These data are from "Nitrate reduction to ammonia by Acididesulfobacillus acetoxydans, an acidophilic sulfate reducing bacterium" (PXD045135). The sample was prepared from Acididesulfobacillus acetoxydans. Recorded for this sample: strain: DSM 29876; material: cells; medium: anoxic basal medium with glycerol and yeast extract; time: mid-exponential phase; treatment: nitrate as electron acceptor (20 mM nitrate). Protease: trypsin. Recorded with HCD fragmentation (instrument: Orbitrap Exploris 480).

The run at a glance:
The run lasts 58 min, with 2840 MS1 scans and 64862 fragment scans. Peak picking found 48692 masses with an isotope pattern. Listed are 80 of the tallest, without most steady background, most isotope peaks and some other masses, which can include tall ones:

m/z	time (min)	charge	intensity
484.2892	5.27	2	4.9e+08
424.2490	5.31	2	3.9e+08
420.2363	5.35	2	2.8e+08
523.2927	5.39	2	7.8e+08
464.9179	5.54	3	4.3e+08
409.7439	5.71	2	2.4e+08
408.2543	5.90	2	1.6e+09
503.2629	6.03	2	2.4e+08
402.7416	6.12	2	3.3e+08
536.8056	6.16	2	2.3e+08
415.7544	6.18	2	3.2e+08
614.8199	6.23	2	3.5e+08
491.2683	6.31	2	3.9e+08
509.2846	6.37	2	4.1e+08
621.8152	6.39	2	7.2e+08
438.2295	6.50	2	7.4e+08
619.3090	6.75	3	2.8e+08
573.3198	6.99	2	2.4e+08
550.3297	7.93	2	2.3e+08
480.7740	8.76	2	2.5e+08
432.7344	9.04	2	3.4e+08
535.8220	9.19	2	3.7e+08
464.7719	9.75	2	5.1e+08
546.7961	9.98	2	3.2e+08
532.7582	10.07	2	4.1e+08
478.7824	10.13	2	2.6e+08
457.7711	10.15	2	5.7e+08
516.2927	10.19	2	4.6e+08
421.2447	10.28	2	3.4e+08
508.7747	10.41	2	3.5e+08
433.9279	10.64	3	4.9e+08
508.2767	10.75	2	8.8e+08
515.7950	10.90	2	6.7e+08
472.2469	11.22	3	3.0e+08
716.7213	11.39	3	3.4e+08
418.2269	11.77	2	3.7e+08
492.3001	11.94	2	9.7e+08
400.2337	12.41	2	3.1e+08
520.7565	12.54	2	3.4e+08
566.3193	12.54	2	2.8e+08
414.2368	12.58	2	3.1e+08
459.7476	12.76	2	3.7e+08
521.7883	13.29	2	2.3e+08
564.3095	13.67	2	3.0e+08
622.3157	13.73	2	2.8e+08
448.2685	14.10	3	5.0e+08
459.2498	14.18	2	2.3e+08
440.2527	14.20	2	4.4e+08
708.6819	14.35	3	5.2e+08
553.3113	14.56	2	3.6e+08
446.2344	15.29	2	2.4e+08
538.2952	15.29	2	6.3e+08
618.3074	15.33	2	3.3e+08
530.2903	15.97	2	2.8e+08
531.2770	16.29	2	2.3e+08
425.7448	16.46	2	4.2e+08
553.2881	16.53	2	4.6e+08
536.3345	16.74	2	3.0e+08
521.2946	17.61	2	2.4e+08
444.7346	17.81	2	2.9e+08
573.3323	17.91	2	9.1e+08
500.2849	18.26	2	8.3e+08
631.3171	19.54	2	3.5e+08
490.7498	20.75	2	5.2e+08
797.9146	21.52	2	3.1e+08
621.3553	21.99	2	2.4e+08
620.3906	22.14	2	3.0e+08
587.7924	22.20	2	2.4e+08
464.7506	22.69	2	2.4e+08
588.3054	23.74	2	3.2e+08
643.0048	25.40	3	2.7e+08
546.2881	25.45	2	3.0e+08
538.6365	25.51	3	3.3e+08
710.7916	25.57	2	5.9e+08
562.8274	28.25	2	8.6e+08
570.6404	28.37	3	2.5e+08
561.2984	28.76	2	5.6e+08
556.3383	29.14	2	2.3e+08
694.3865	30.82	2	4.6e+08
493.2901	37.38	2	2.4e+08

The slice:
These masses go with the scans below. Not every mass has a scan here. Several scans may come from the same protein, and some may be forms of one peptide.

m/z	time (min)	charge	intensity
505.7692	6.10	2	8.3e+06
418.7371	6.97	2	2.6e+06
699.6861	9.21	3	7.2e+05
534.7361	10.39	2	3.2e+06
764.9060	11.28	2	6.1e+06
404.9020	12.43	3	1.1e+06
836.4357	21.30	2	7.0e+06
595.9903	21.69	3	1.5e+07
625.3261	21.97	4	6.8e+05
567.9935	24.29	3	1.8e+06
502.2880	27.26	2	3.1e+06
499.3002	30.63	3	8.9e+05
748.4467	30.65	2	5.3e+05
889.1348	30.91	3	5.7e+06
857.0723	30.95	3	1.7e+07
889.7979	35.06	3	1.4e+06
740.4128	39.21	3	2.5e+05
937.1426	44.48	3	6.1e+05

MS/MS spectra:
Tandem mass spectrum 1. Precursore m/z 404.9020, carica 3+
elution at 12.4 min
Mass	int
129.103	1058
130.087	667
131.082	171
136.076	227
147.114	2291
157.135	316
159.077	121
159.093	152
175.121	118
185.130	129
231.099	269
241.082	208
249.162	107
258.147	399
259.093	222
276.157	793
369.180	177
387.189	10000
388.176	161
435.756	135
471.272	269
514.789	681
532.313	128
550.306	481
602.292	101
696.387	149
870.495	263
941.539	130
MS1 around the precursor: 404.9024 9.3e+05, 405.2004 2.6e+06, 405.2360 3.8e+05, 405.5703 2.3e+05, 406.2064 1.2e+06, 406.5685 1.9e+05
Candidate: LASAGVRPQWK (99%)
Protein: Alanine racemase (DEACI_0381, A0A8S0WL09)
Annotation: 147.114 -> y1, 129.103 -> y1-H2O, 514.789 -> y9(2+), 130.087 -> y1-NH3, 550.306 -> y10(2+), 157.135 -> a2, 471.272 -> y8(2+), 870.495 -> y7, 159.093 -> imm(W), 435.756 -> y7(2+), 941.539 -> y8, 185.130 -> b2

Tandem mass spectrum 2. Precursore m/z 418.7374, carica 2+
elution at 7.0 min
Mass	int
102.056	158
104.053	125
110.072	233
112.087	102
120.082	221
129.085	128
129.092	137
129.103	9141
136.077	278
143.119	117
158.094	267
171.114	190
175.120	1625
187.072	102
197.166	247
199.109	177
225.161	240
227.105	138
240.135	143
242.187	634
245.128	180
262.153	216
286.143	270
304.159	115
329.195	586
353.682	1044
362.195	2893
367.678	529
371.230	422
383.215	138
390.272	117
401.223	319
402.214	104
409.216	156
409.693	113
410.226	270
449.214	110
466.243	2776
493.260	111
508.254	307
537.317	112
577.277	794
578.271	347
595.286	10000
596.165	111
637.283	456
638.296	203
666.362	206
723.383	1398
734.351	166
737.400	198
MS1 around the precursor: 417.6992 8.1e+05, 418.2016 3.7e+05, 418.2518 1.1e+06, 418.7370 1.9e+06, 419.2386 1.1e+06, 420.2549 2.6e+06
Candidate: LKEGFSR (99%)
Protein: Alanine racemase (DEACI_0381, A0A8S0WL09)
Annotation: 595.286 -> y5, 362.195 -> y6(2+), 466.243 -> y4, 175.120 -> y1, 723.383 -> y6, 353.682 -> y6-NH3(2+), 577.277 -> y5-H2O, 242.187 -> b2, 371.230 -> b3, 410.226 -> precursor-NH3(2+), 158.094 -> y1-NH3, 225.161 -> b2-NH3, 120.082 -> imm(F), 262.153 -> y2, 245.128 -> y2-NH3, 102.056 -> imm(E), 449.214 -> y4-NH3, 187.072 -> internal-EG, 112.087 -> imm(R-NH3)

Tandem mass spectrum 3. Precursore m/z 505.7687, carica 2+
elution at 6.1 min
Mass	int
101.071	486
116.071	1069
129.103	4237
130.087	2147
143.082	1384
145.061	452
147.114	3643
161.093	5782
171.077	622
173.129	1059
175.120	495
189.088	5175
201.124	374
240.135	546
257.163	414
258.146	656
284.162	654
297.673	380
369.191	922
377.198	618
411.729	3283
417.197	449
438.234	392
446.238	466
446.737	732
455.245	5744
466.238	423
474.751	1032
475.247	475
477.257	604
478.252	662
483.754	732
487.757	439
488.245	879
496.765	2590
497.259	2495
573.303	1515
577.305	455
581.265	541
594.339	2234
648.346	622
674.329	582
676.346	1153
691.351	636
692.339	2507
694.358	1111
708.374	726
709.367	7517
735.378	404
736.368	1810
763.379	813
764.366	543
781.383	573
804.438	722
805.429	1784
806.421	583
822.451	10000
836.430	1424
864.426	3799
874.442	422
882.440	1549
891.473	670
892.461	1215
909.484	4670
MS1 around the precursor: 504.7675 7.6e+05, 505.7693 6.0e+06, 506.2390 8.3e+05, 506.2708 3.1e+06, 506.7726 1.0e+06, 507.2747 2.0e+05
Candidate: TSIDRYQK (99%)
Protein: NlpC/P60 family (DEACI_1563, A0A8S0W3F5)
Annotation: 822.451 -> y6, 709.367 -> y5, 161.093 -> a2, 455.245 -> y7(2+), 189.088 -> b2, 909.484 -> y7, 129.103 -> y1-H2O, 864.426 -> b7, 147.114 -> y1, 411.729 -> y6(2+), 496.765 -> precursor-H2O(2+), 692.339 -> y5-NH3, 497.259 -> precursor-NH3(2+), 594.339 -> y4, 130.087 -> y1-NH3, 736.368 -> b6, 805.429 -> y6-NH3, 573.303 -> b5, 836.430 -> a7, 892.461 -> y7-NH3, 173.129 -> internal-SI-CO, 708.374 -> a6, 804.438 -> y6-H2O, 891.473 -> y7-H2O, 258.146 -> y2-NH3, 284.162 -> b3-H2O, 691.351 -> y5-H2O, 171.077 -> b2-H2O, 101.071 -> imm(Q), 446.238 -> y7-H2O(2+), 417.197 -> b4, 257.163 -> y2-H2O, 438.234 -> y3, 297.673 -> y4(2+), 201.124 -> internal-SI

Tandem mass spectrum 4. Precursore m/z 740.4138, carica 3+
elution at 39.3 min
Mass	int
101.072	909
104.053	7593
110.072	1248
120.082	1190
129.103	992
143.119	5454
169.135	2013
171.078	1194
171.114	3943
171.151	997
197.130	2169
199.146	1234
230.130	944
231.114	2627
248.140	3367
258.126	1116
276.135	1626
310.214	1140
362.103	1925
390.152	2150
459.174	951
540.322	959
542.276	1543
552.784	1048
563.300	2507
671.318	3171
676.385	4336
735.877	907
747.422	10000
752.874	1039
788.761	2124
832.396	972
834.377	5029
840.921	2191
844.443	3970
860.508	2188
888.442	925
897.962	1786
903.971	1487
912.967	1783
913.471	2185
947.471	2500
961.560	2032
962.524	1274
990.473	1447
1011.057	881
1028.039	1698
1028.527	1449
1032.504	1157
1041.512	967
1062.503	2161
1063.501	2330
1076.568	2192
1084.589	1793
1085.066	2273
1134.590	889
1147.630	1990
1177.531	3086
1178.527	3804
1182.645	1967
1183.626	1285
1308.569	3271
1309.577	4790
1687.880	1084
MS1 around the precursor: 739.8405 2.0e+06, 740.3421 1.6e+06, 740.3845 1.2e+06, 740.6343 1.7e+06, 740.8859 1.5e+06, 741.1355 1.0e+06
Candidate: VVLLNSAAEEIFSRPFAEVK (60%)
Protein: histidine kinase (DEACI_0176, A0A8S0Y4C4), if the peptide is right
Annotation: 840.921 -> y15(2+), 897.962 -> y16(2+), 1028.039 -> b19-H2O(2+), 1028.527 -> b19-NH3(2+), 199.146 -> b2, 120.082 -> imm(F), 171.151 -> a2, 129.103 -> y1-H2O, 1011.057 -> y18(2+)
Probable co-eluting peptide: QFMSTPVIMVHPNDTIADTIALMREK [z=4] - 276.135 -> b2, 563.300 -> y4, 676.385 -> y5, 747.422 -> y6, 860.508 -> y7

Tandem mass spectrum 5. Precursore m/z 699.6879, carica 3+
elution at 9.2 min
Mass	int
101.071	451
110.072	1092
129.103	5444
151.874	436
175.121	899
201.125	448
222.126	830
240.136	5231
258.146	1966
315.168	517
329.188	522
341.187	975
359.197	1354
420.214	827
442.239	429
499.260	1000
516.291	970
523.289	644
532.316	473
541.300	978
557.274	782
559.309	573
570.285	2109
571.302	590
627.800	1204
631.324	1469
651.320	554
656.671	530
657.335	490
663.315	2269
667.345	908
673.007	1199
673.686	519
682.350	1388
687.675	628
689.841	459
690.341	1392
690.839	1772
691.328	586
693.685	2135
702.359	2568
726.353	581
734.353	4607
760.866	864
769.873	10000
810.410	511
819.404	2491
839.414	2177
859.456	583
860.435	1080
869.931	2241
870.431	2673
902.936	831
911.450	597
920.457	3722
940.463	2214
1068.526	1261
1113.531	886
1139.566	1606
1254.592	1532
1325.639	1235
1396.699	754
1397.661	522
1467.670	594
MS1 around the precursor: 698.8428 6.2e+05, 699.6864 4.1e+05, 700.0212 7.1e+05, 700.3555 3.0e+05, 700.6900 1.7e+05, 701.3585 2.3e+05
Candidate: EKTTVAAAADAQTHADNVQR (99%)
Protein: NlpC/P60 family (DEACI_1563, A0A8S0W3F5)
Annotation: 769.873 -> y15(2+), 240.136 -> b2-H2O, 734.353 -> y14(2+), 920.457 -> y18(2+), 870.431 -> y17(2+) M+1, 702.359 -> y6, 819.404 -> y16(2+), 663.315 -> y12(2+), 869.931 -> y17(2+), 940.463 -> y8, 839.414 -> y7, 693.685 -> precursor-H2O(3+), 570.285 -> y10(2+), 258.146 -> b2, 1139.566 -> y10, 1254.592 -> y11, 631.324 -> y5, 359.197 -> b3, 1068.526 -> y9, 1325.639 -> y12, 627.800 -> y11(2+), 110.072 -> imm(H), 499.260 -> y4-NH3, 541.300 -> b5-H2O, 341.187 -> b3-H2O, 516.291 -> y4, 175.121 -> y1, 760.866 -> y15-H2O(2+), 420.214 -> y7(2+), 911.450 -> y18-H2O(2+), 559.309 -> b5, 656.671 -> y19(3+), 810.410 -> y16-H2O(2+), 689.841 -> b14-NH3(2+), 101.071 -> imm(Q), 201.125 -> internal-TV, 442.239 -> b4-H2O

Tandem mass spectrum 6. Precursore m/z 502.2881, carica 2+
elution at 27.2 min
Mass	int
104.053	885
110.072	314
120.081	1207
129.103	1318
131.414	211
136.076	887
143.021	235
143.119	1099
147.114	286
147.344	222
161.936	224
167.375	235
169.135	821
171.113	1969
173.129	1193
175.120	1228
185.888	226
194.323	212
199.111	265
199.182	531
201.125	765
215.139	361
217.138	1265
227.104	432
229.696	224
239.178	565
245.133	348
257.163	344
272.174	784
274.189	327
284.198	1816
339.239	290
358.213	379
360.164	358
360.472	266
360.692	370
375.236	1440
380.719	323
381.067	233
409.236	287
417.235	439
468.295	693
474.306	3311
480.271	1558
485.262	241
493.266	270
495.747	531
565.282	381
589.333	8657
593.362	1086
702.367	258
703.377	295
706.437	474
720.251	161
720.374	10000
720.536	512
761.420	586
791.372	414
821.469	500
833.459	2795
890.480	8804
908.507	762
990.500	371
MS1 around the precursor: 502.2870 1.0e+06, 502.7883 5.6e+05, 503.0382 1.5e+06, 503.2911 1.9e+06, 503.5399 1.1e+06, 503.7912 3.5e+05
Candidate: LGLMDVTVR (99%)
Protein: Pyridoxal 5'-phosphate synthase subunit PdxT (pdxT, A0A8S0XUY0)
Annotation: 720.374 -> y6, 890.480 -> y8, 589.333 -> y5, 474.306 -> y4, 833.459 -> y7, 171.113 -> b2, 284.198 -> b3, 375.236 -> y3, 217.138 -> internal-LM-CO, 175.120 -> y1, 143.119 -> a2, 104.053 -> imm(M), 417.235 -> y7(2+), 358.213 -> y3-NH3, 360.692 -> y6(2+), 245.133 -> internal-LM, 257.163 -> y2-NH3, 274.189 -> y2, 702.367 -> y6-H2O
Probable co-eluting peptide: LSIPTKANLYSDLIAHPR [z=4] - 201.125 -> b2, 272.174 -> y2, 409.236 -> y3, 480.271 -> y4, 706.437 -> y6, 821.469 -> y7

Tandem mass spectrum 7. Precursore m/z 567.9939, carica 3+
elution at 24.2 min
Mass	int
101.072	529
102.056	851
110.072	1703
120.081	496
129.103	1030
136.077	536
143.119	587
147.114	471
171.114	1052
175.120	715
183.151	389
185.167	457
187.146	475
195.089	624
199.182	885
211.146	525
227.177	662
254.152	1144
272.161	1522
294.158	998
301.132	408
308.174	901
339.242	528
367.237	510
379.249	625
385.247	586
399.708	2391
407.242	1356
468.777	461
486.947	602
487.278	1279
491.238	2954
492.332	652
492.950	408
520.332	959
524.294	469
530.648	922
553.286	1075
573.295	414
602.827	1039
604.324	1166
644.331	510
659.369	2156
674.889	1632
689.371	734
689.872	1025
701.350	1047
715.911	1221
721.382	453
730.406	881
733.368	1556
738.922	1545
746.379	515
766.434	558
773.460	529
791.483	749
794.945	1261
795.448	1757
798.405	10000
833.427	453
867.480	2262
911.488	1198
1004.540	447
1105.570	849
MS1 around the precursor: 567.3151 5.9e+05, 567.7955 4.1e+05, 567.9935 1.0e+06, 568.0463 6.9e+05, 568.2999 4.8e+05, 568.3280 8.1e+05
Candidate: LGTLLVGHLPGAGFHGR (99%)
Protein: Alanine racemase (DEACI_0381, A0A8S0WL09)
Annotation: 798.405 -> y8, 399.708 -> y8(2+), 659.369 -> y13(2+), 795.448 -> y16(2+) M+1, 110.072 -> imm(H), 272.161 -> b3, 407.242 -> internal-LVGH, 794.945 -> y16(2+), 715.911 -> y14(2+), 911.488 -> y9, 254.152 -> b3-H2O, 553.286 -> y11(2+), 171.114 -> b2, 701.350 -> y7, 602.827 -> y12(2+), 294.158 -> internal-VGH, 308.174 -> internal-GHL, 199.182 -> internal-LL-CO, 1105.570 -> y11, 791.483 -> b8, 175.120 -> y1, 227.177 -> internal-LL, 195.089 -> internal-GH, 143.119 -> a2, 385.247 -> b4, 766.434 -> y15(2+), 211.146 -> internal-LP, 367.237 -> b4-H2O, 644.331 -> y6, 120.081 -> imm(F), 573.295 -> y5, 183.151 -> internal-LP-CO
Probable co-eluting peptide: RYNGIEASPLYHPPLHFEK [z=4] - 147.114 -> y1, 491.238 -> b4, 604.324 -> b5, 733.368 -> b6, 867.480 -> y7, 1004.540 -> y8

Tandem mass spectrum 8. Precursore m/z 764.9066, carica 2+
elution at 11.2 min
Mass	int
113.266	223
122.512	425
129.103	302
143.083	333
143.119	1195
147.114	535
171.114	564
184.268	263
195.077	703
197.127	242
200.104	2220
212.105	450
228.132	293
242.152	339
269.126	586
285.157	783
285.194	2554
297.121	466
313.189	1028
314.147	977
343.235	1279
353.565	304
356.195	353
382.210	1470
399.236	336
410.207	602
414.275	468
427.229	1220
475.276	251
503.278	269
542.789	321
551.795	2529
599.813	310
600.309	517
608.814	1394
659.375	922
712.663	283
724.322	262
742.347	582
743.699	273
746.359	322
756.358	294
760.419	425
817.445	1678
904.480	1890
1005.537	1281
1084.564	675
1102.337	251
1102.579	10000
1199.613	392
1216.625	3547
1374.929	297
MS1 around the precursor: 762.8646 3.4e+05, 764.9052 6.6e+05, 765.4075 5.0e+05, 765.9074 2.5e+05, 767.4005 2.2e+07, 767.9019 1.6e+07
Candidate: AAGINPTSGTGTSAPVK (99%)
Protein: NlpC/P60 family (DEACI_1563, A0A8S0W3F5)
Annotation: 1102.579 -> y12, 1216.625 -> y13, 285.194 -> a4, 551.795 -> y12(2+), 200.104 -> b3, 904.480 -> y10, 817.445 -> y9, 382.210 -> internal-GINP, 608.814 -> y13(2+), 1005.537 -> y11, 343.235 -> y3, 427.229 -> b5, 143.119 -> internal-GI-CO, 313.189 -> b4, 659.375 -> y7, 285.157 -> internal-GIN, 1084.564 -> y12-H2O, 410.207 -> b5-NH3, 171.114 -> internal-GI, 147.114 -> y1, 600.309 -> y13-NH3(2+), 414.275 -> y4, 212.105 -> internal-NP, 760.419 -> y8, 1199.613 -> y13-NH3, 356.195 -> internal-AGIN, 242.152 -> internal-AGI, 399.236 -> a5, 143.083 -> b2, 542.789 -> y12-H2O(2+), 599.813 -> y13-H2O(2+), 129.103 -> y1-H2O

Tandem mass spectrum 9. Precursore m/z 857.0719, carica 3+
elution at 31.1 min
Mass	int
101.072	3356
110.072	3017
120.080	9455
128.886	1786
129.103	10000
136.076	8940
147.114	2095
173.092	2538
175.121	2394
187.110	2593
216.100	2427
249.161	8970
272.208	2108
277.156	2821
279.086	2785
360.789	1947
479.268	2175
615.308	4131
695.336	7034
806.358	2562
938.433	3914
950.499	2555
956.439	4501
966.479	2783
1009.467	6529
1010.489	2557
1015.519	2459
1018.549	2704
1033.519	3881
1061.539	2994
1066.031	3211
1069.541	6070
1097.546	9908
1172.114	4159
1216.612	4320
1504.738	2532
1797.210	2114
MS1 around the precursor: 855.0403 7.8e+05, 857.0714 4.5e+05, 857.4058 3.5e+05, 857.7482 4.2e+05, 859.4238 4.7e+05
Candidate: SVAFLHADDLFSQEADQGGEAYAK (90%)
Protein: Leu/Ile/Val-binding protein homolog 5 (DEACI_1848, A0A8S0Y2U3)
Annotation: 129.103 -> y1-H2O, 120.080 -> imm(F), 136.076 -> imm(Y), 695.336 -> y7, 1009.467 -> y10, 1069.541 -> b10, 1216.612 -> b11, 938.433 -> y9, 101.072 -> imm(Q), 110.072 -> imm(H), 187.110 -> b2, 216.100 -> internal-SQ, 147.114 -> y1

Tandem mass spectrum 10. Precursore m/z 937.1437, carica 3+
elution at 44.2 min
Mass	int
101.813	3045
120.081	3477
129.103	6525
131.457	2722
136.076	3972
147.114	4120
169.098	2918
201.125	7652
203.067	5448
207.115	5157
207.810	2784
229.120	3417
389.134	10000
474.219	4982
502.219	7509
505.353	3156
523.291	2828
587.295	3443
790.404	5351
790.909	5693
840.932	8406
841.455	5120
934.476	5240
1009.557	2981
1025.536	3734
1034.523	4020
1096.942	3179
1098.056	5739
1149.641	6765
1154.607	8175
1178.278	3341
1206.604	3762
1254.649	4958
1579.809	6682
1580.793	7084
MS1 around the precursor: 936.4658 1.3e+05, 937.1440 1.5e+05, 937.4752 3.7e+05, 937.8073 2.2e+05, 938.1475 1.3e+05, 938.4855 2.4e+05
Candidate: DSEGILGASLWTPDLPYKDDIFGTAK (90%)
Protein: Leu/Ile/Val-binding protein homolog 5 (DEACI_1848, A0A8S0Y2U3)
Annotation: 389.134 -> b4, 840.932 -> y15(2+), 1154.607 -> y21(2+), 201.125 -> y2-NH3, 502.219 -> b5, 1579.809 -> y14, 129.103 -> y1-H2O, 1098.056 -> y20(2+), 790.909 -> y14(2+) M+1, 203.067 -> b2, 790.404 -> y14(2+), 474.219 -> a5, 1254.649 -> y11, 147.114 -> y1, 136.076 -> imm(Y), 1025.536 -> y18-NH3(2+), 120.081 -> imm(F), 229.120 -> internal-DL, 523.291 -> y5

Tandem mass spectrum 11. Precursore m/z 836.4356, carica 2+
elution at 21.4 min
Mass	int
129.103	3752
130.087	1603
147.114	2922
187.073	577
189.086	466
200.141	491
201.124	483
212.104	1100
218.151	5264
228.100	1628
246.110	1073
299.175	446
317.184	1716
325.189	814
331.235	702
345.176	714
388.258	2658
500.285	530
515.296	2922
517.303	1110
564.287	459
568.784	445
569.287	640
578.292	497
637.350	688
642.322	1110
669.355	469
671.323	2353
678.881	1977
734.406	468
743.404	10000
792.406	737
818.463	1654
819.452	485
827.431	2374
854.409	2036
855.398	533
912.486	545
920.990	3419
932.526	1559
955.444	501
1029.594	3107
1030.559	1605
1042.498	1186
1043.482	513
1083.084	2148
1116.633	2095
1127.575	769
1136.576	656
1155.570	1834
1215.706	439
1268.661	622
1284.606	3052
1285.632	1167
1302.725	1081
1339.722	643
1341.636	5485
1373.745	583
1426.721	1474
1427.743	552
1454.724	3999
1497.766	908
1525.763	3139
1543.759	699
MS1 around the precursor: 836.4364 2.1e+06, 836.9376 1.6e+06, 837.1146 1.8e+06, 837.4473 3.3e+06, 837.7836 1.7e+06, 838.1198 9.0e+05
Candidate: ADEGIRPDTSLEGLAK (99%)
Protein: Acetyl-CoA acetyltransferase (DEACI_1577, A0A8S0WG65)
Annotation: 743.404 -> y14(2+), 1341.636 -> b13, 218.151 -> y2, 1454.724 -> b14, 129.103 -> y1-H2O, 1525.763 -> b15, 1284.606 -> b12, 147.114 -> y1, 388.258 -> y4, 827.431 -> precursor-H2O(2+), 671.323 -> b13(2+), 854.409 -> b8, 678.881 -> y13(2+), 1155.570 -> b11, 818.463 -> y8, 1030.559 -> y10, 130.087 -> y1-NH3, 1426.721 -> a14, 1042.498 -> b10, 517.303 -> y5, 642.322 -> b6, 1497.766 -> a15, 1127.575 -> a11, 792.406 -> y15-NH3(2+), 331.235 -> y3, 1339.722 -> y13-NH3, 569.287 -> b11-H2O(2+), 187.073 -> b2, 955.444 -> b9, 578.292 -> b11(2+), 200.141 -> y2-H2O, 201.124 -> y2-NH3, 734.406 -> y14-H2O(2+), 189.086 -> internal-TS

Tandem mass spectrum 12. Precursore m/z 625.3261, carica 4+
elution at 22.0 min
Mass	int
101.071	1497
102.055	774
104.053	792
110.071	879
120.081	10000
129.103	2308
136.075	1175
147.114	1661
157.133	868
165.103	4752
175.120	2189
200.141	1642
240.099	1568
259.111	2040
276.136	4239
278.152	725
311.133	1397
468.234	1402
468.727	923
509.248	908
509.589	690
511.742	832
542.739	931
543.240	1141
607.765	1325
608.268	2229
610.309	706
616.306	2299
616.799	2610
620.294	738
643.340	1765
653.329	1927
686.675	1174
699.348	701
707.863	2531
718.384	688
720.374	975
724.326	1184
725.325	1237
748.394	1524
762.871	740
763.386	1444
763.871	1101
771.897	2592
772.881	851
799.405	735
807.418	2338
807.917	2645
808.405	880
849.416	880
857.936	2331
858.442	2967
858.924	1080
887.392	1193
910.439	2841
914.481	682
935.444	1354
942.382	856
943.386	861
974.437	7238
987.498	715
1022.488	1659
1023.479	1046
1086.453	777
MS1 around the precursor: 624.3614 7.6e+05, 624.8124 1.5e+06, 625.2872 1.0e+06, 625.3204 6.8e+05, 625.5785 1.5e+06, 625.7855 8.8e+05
Candidate: QQALTELTAQEAQLENERNRR (90%)
Protein: NlpC/P60 family (DEACI_1563, A0A8S0W3F5)
Annotation: 858.442 -> y14(2+) M+1, 807.917 -> y13(2+) M+1, 771.897 -> y12(2+), 707.863 -> y11(2+), 807.418 -> y13(2+), 857.936 -> y14(2+), 175.120 -> y1, 653.329 -> b6-H2O, 643.340 -> y10(2+), 240.099 -> b2-NH3, 101.071 -> a1, 763.386 -> y12-NH3(2+), 311.133 -> b3-NH3, 686.675 -> y17(3+), 849.416 -> y14-NH3(2+), 102.055 -> imm(E), 699.348 -> y11-NH3(2+), 914.481 -> y15(2+)

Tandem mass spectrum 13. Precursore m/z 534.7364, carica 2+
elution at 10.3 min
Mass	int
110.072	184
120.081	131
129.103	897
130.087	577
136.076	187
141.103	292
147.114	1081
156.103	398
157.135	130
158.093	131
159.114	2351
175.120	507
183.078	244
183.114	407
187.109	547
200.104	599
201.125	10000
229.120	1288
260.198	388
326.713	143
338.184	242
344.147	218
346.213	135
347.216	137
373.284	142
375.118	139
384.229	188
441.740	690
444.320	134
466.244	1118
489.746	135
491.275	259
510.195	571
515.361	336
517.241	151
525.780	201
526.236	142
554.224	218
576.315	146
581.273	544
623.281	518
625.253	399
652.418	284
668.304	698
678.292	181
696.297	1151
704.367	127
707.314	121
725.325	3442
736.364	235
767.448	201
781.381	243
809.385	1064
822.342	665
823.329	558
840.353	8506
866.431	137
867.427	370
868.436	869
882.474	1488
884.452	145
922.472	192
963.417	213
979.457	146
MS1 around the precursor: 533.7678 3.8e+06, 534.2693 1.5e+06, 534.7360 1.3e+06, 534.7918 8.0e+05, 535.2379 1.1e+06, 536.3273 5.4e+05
Candidate: DIDGSDQYR (99%)
Protein: Pyridoxal 5'-phosphate synthase subunit PdxT (pdxT, A0A8S0XUY0)
Annotation: 201.125 -> a2, 840.353 -> y7, 725.325 -> y6, 229.120 -> b2, 466.244 -> y3, 668.304 -> y5, 822.342 -> y7-H2O, 823.329 -> y7-NH3, 581.273 -> y4, 175.120 -> y1, 338.184 -> y2, 344.147 -> b3, 136.076 -> imm(Y), 375.118 -> internal-DGSD, 158.093 -> y1-NH3, 707.314 -> y6-H2O
Probable co-eluting peptide: SVDDHAAILK [z=2] - 147.114 -> y1, 187.109 -> b2, 260.198 -> y2, 373.284 -> y3, 444.320 -> y4, 515.361 -> y5, 554.224 -> b5, 652.418 -> y6, 696.297 -> b7, 767.448 -> y7, 809.385 -> b8, 882.474 -> y8, 922.472 -> b9

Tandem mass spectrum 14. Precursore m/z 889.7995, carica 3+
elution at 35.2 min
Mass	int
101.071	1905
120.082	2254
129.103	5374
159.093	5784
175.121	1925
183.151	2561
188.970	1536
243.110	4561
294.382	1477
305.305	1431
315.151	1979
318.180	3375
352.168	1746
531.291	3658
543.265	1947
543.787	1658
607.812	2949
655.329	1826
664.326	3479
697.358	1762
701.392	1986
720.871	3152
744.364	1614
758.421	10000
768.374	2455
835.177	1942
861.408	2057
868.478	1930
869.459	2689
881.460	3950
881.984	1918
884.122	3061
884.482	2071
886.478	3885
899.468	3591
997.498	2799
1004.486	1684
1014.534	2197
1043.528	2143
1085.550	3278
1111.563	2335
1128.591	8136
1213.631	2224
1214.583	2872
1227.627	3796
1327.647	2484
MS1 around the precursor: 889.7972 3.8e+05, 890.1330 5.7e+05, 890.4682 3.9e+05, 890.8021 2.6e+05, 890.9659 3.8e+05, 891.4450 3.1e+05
Candidate: LVHDGYTLWQNLVNQQGGLNVNGK (90%)
Protein: Leu/Ile/Val-binding protein homolog 5 (DEACI_1848, A0A8S0Y2U3)
Annotation: 758.421 -> y8, 1128.591 -> y11, 159.093 -> imm(W), 129.103 -> y1-H2O, 243.110 -> internal-QN, 881.460 -> b8-H2O, 886.478 -> y9, 1227.627 -> y12, 531.291 -> y5, 899.468 -> b8, 664.326 -> b11(2+), 318.180 -> y3, 1085.550 -> b9, 720.871 -> b12(2+), 884.122 -> precursor-NH3(3+), 997.498 -> y10-NH3, 869.459 -> y9-NH3, 1327.647 -> b11, 768.374 -> b7-H2O, 1111.563 -> y11-NH3, 1014.534 -> y10, 701.392 -> y7, 101.071 -> imm(Q), 655.329 -> b11-H2O(2+)

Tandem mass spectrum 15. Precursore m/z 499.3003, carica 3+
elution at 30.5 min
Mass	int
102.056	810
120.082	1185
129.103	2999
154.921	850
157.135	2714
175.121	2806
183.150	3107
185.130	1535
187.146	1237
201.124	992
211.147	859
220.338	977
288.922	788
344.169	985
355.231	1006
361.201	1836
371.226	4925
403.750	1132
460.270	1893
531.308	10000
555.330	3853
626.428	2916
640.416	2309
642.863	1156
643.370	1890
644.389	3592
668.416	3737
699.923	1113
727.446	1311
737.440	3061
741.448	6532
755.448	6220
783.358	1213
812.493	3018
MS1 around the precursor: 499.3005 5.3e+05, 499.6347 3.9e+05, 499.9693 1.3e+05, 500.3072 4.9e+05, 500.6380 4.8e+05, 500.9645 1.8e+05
Candidate: VRELGLSPLAVWR (99%)
Protein: Acetyl-CoA acetyltransferase (DEACI_1577, A0A8S0WG65)
Annotation: 531.308 -> y4, 741.448 -> y6, 755.448 -> b7, 371.226 -> y6(2+), 555.330 -> b5, 668.416 -> b6, 644.389 -> y5, 183.150 -> internal-PL-CO, 737.440 -> b7-H2O, 175.121 -> y1, 157.135 -> internal-LA-CO, 640.416 -> a6, 460.270 -> y3, 361.201 -> y2, 185.130 -> internal-LA, 120.082 -> b2-NH3(2+), 201.124 -> internal-LS, 211.147 -> internal-PL, 102.056 -> imm(E)

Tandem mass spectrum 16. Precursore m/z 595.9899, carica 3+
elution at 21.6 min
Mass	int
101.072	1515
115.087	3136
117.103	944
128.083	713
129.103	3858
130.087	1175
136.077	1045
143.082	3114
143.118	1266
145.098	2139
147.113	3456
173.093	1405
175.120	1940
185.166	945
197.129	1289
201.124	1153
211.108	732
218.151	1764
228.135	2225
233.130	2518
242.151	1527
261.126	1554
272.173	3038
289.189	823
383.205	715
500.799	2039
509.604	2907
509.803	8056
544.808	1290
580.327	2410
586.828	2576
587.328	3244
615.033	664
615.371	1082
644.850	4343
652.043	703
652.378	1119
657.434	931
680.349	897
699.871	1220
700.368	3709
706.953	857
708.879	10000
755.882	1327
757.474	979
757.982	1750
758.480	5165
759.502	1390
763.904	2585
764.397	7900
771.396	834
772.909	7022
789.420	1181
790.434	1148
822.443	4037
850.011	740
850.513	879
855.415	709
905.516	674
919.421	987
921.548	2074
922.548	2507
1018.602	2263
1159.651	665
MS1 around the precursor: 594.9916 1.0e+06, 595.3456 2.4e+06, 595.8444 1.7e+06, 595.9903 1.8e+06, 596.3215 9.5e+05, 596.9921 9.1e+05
Candidate: AAVQQEASSLRNELAAK (99%)
Protein: NlpC/P60 family (DEACI_1563, A0A8S0W3F5)
Annotation: 708.879 -> y13(2+), 764.397 -> y14-NH3(2+), 772.909 -> y14(2+), 644.850 -> y12(2+), 822.443 -> y15(2+), 129.103 -> y1-H2O, 700.368 -> y13-NH3(2+), 147.113 -> y1, 115.087 -> a2, 143.082 -> b2, 763.904 -> y14-H2O(2+), 580.327 -> y11(2+), 228.135 -> internal-VQ, 145.098 -> y3(2+), 218.151 -> y2, 242.151 -> b3, 101.072 -> imm(Q), 544.808 -> y10(2+), 699.871 -> y13-H2O(2+), 130.087 -> y1-NH3, 201.124 -> y2-NH3, 289.189 -> y3, 1159.651 -> y11
Probable co-eluting peptide: TAPYTVQVAIK [z=2] - 173.093 -> b2, 657.434 -> y6, 758.480 -> y7, 921.548 -> y8, 1018.602 -> y9

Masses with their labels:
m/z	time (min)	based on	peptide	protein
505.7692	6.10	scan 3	TSIDRYQK	NlpC/P60 family (A0A8S0W3F5)
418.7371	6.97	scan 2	LKEGFSR	Alanine racemase (A0A8S0WL09)
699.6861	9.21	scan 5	EKTTVAAAADAQTHADNVQR	NlpC/P60 family (A0A8S0W3F5)
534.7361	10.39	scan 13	DIDGSDQYR	pdxT
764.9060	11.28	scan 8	AAGINPTSGTGTSAPVK	NlpC/P60 family (A0A8S0W3F5)
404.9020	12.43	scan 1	LASAGVRPQWK	Alanine racemase (A0A8S0WL09)
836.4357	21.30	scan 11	ADEGIRPDTSLEGLAK	Acetyl-CoA acetyltransferase (A0A8S0WG65)
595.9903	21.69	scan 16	AAVQQEASSLRNELAAK	NlpC/P60 family (A0A8S0W3F5)
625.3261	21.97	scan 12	QQALTELTAQEAQLENERNRR	NlpC/P60 family (A0A8S0W3F5)
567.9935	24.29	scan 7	LGTLLVGHLPGAGFHGR	Alanine racemase (A0A8S0WL09)
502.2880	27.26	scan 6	LGLMDVTVR	pdxT
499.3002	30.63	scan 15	VRELGLSPLAVWR	Acetyl-CoA acetyltransferase (A0A8S0WG65)
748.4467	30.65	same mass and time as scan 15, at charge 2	VRELGLSPLAVWR	Acetyl-CoA acetyltransferase (A0A8S0WG65)
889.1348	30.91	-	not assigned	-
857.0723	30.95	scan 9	SVAFLHADDLFSQEADQGGEAYAK	Leu/Ile/Val-binding protein homolog 5 (A0A8S0Y2U3)
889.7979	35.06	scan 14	LVHDGYTLWQNLVNQQGGLNVNGK	Leu/Ile/Val-binding protein homolog 5 (A0A8S0Y2U3)
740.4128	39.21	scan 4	VVLLNSAAEEIFSRPFAEVK (uncertain)	histidine kinase (A0A8S0Y4C4), if the peptide is right
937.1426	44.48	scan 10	DSEGILGASLWTPDLPYKDDIFGTAK	Leu/Ile/Val-binding protein homolog 5 (A0A8S0Y2U3)

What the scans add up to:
- Scans 1, 2 and 7: 3 peptides of Alanine racemase (DEACI_0381, A0A8S0WL09). These scans cover residues 191-201, 222-238 and 385-391 of its 414 residues.
- Scans 3, 5, 8, 12 and 16: 5 peptides of NlpC/P60 family (DEACI_1563, A0A8S0W3F5). These scans cover residues 98-105, 111-131, 196-212, 237-256 and 273-289 of its 414 residues.
- Scans 6 and 13: 2 peptides of Pyridoxal 5'-phosphate synthase subunit PdxT (pdxT, A0A8S0XUY0). These scans cover residues 80-97 of its 184 residues.
- Scans 9, 10 and 14: 3 peptides of Leu/Ile/Val-binding protein homolog 5 (DEACI_1848, A0A8S0Y2U3). These scans cover residues 62-85, 185-208 and 286-311 of its 417 residues.
- Scans 11 and 15: 2 peptides of Acetyl-CoA acetyltransferase (DEACI_1577, A0A8S0WG65). These scans cover residues 208-223 and 257-269 of its 386 residues.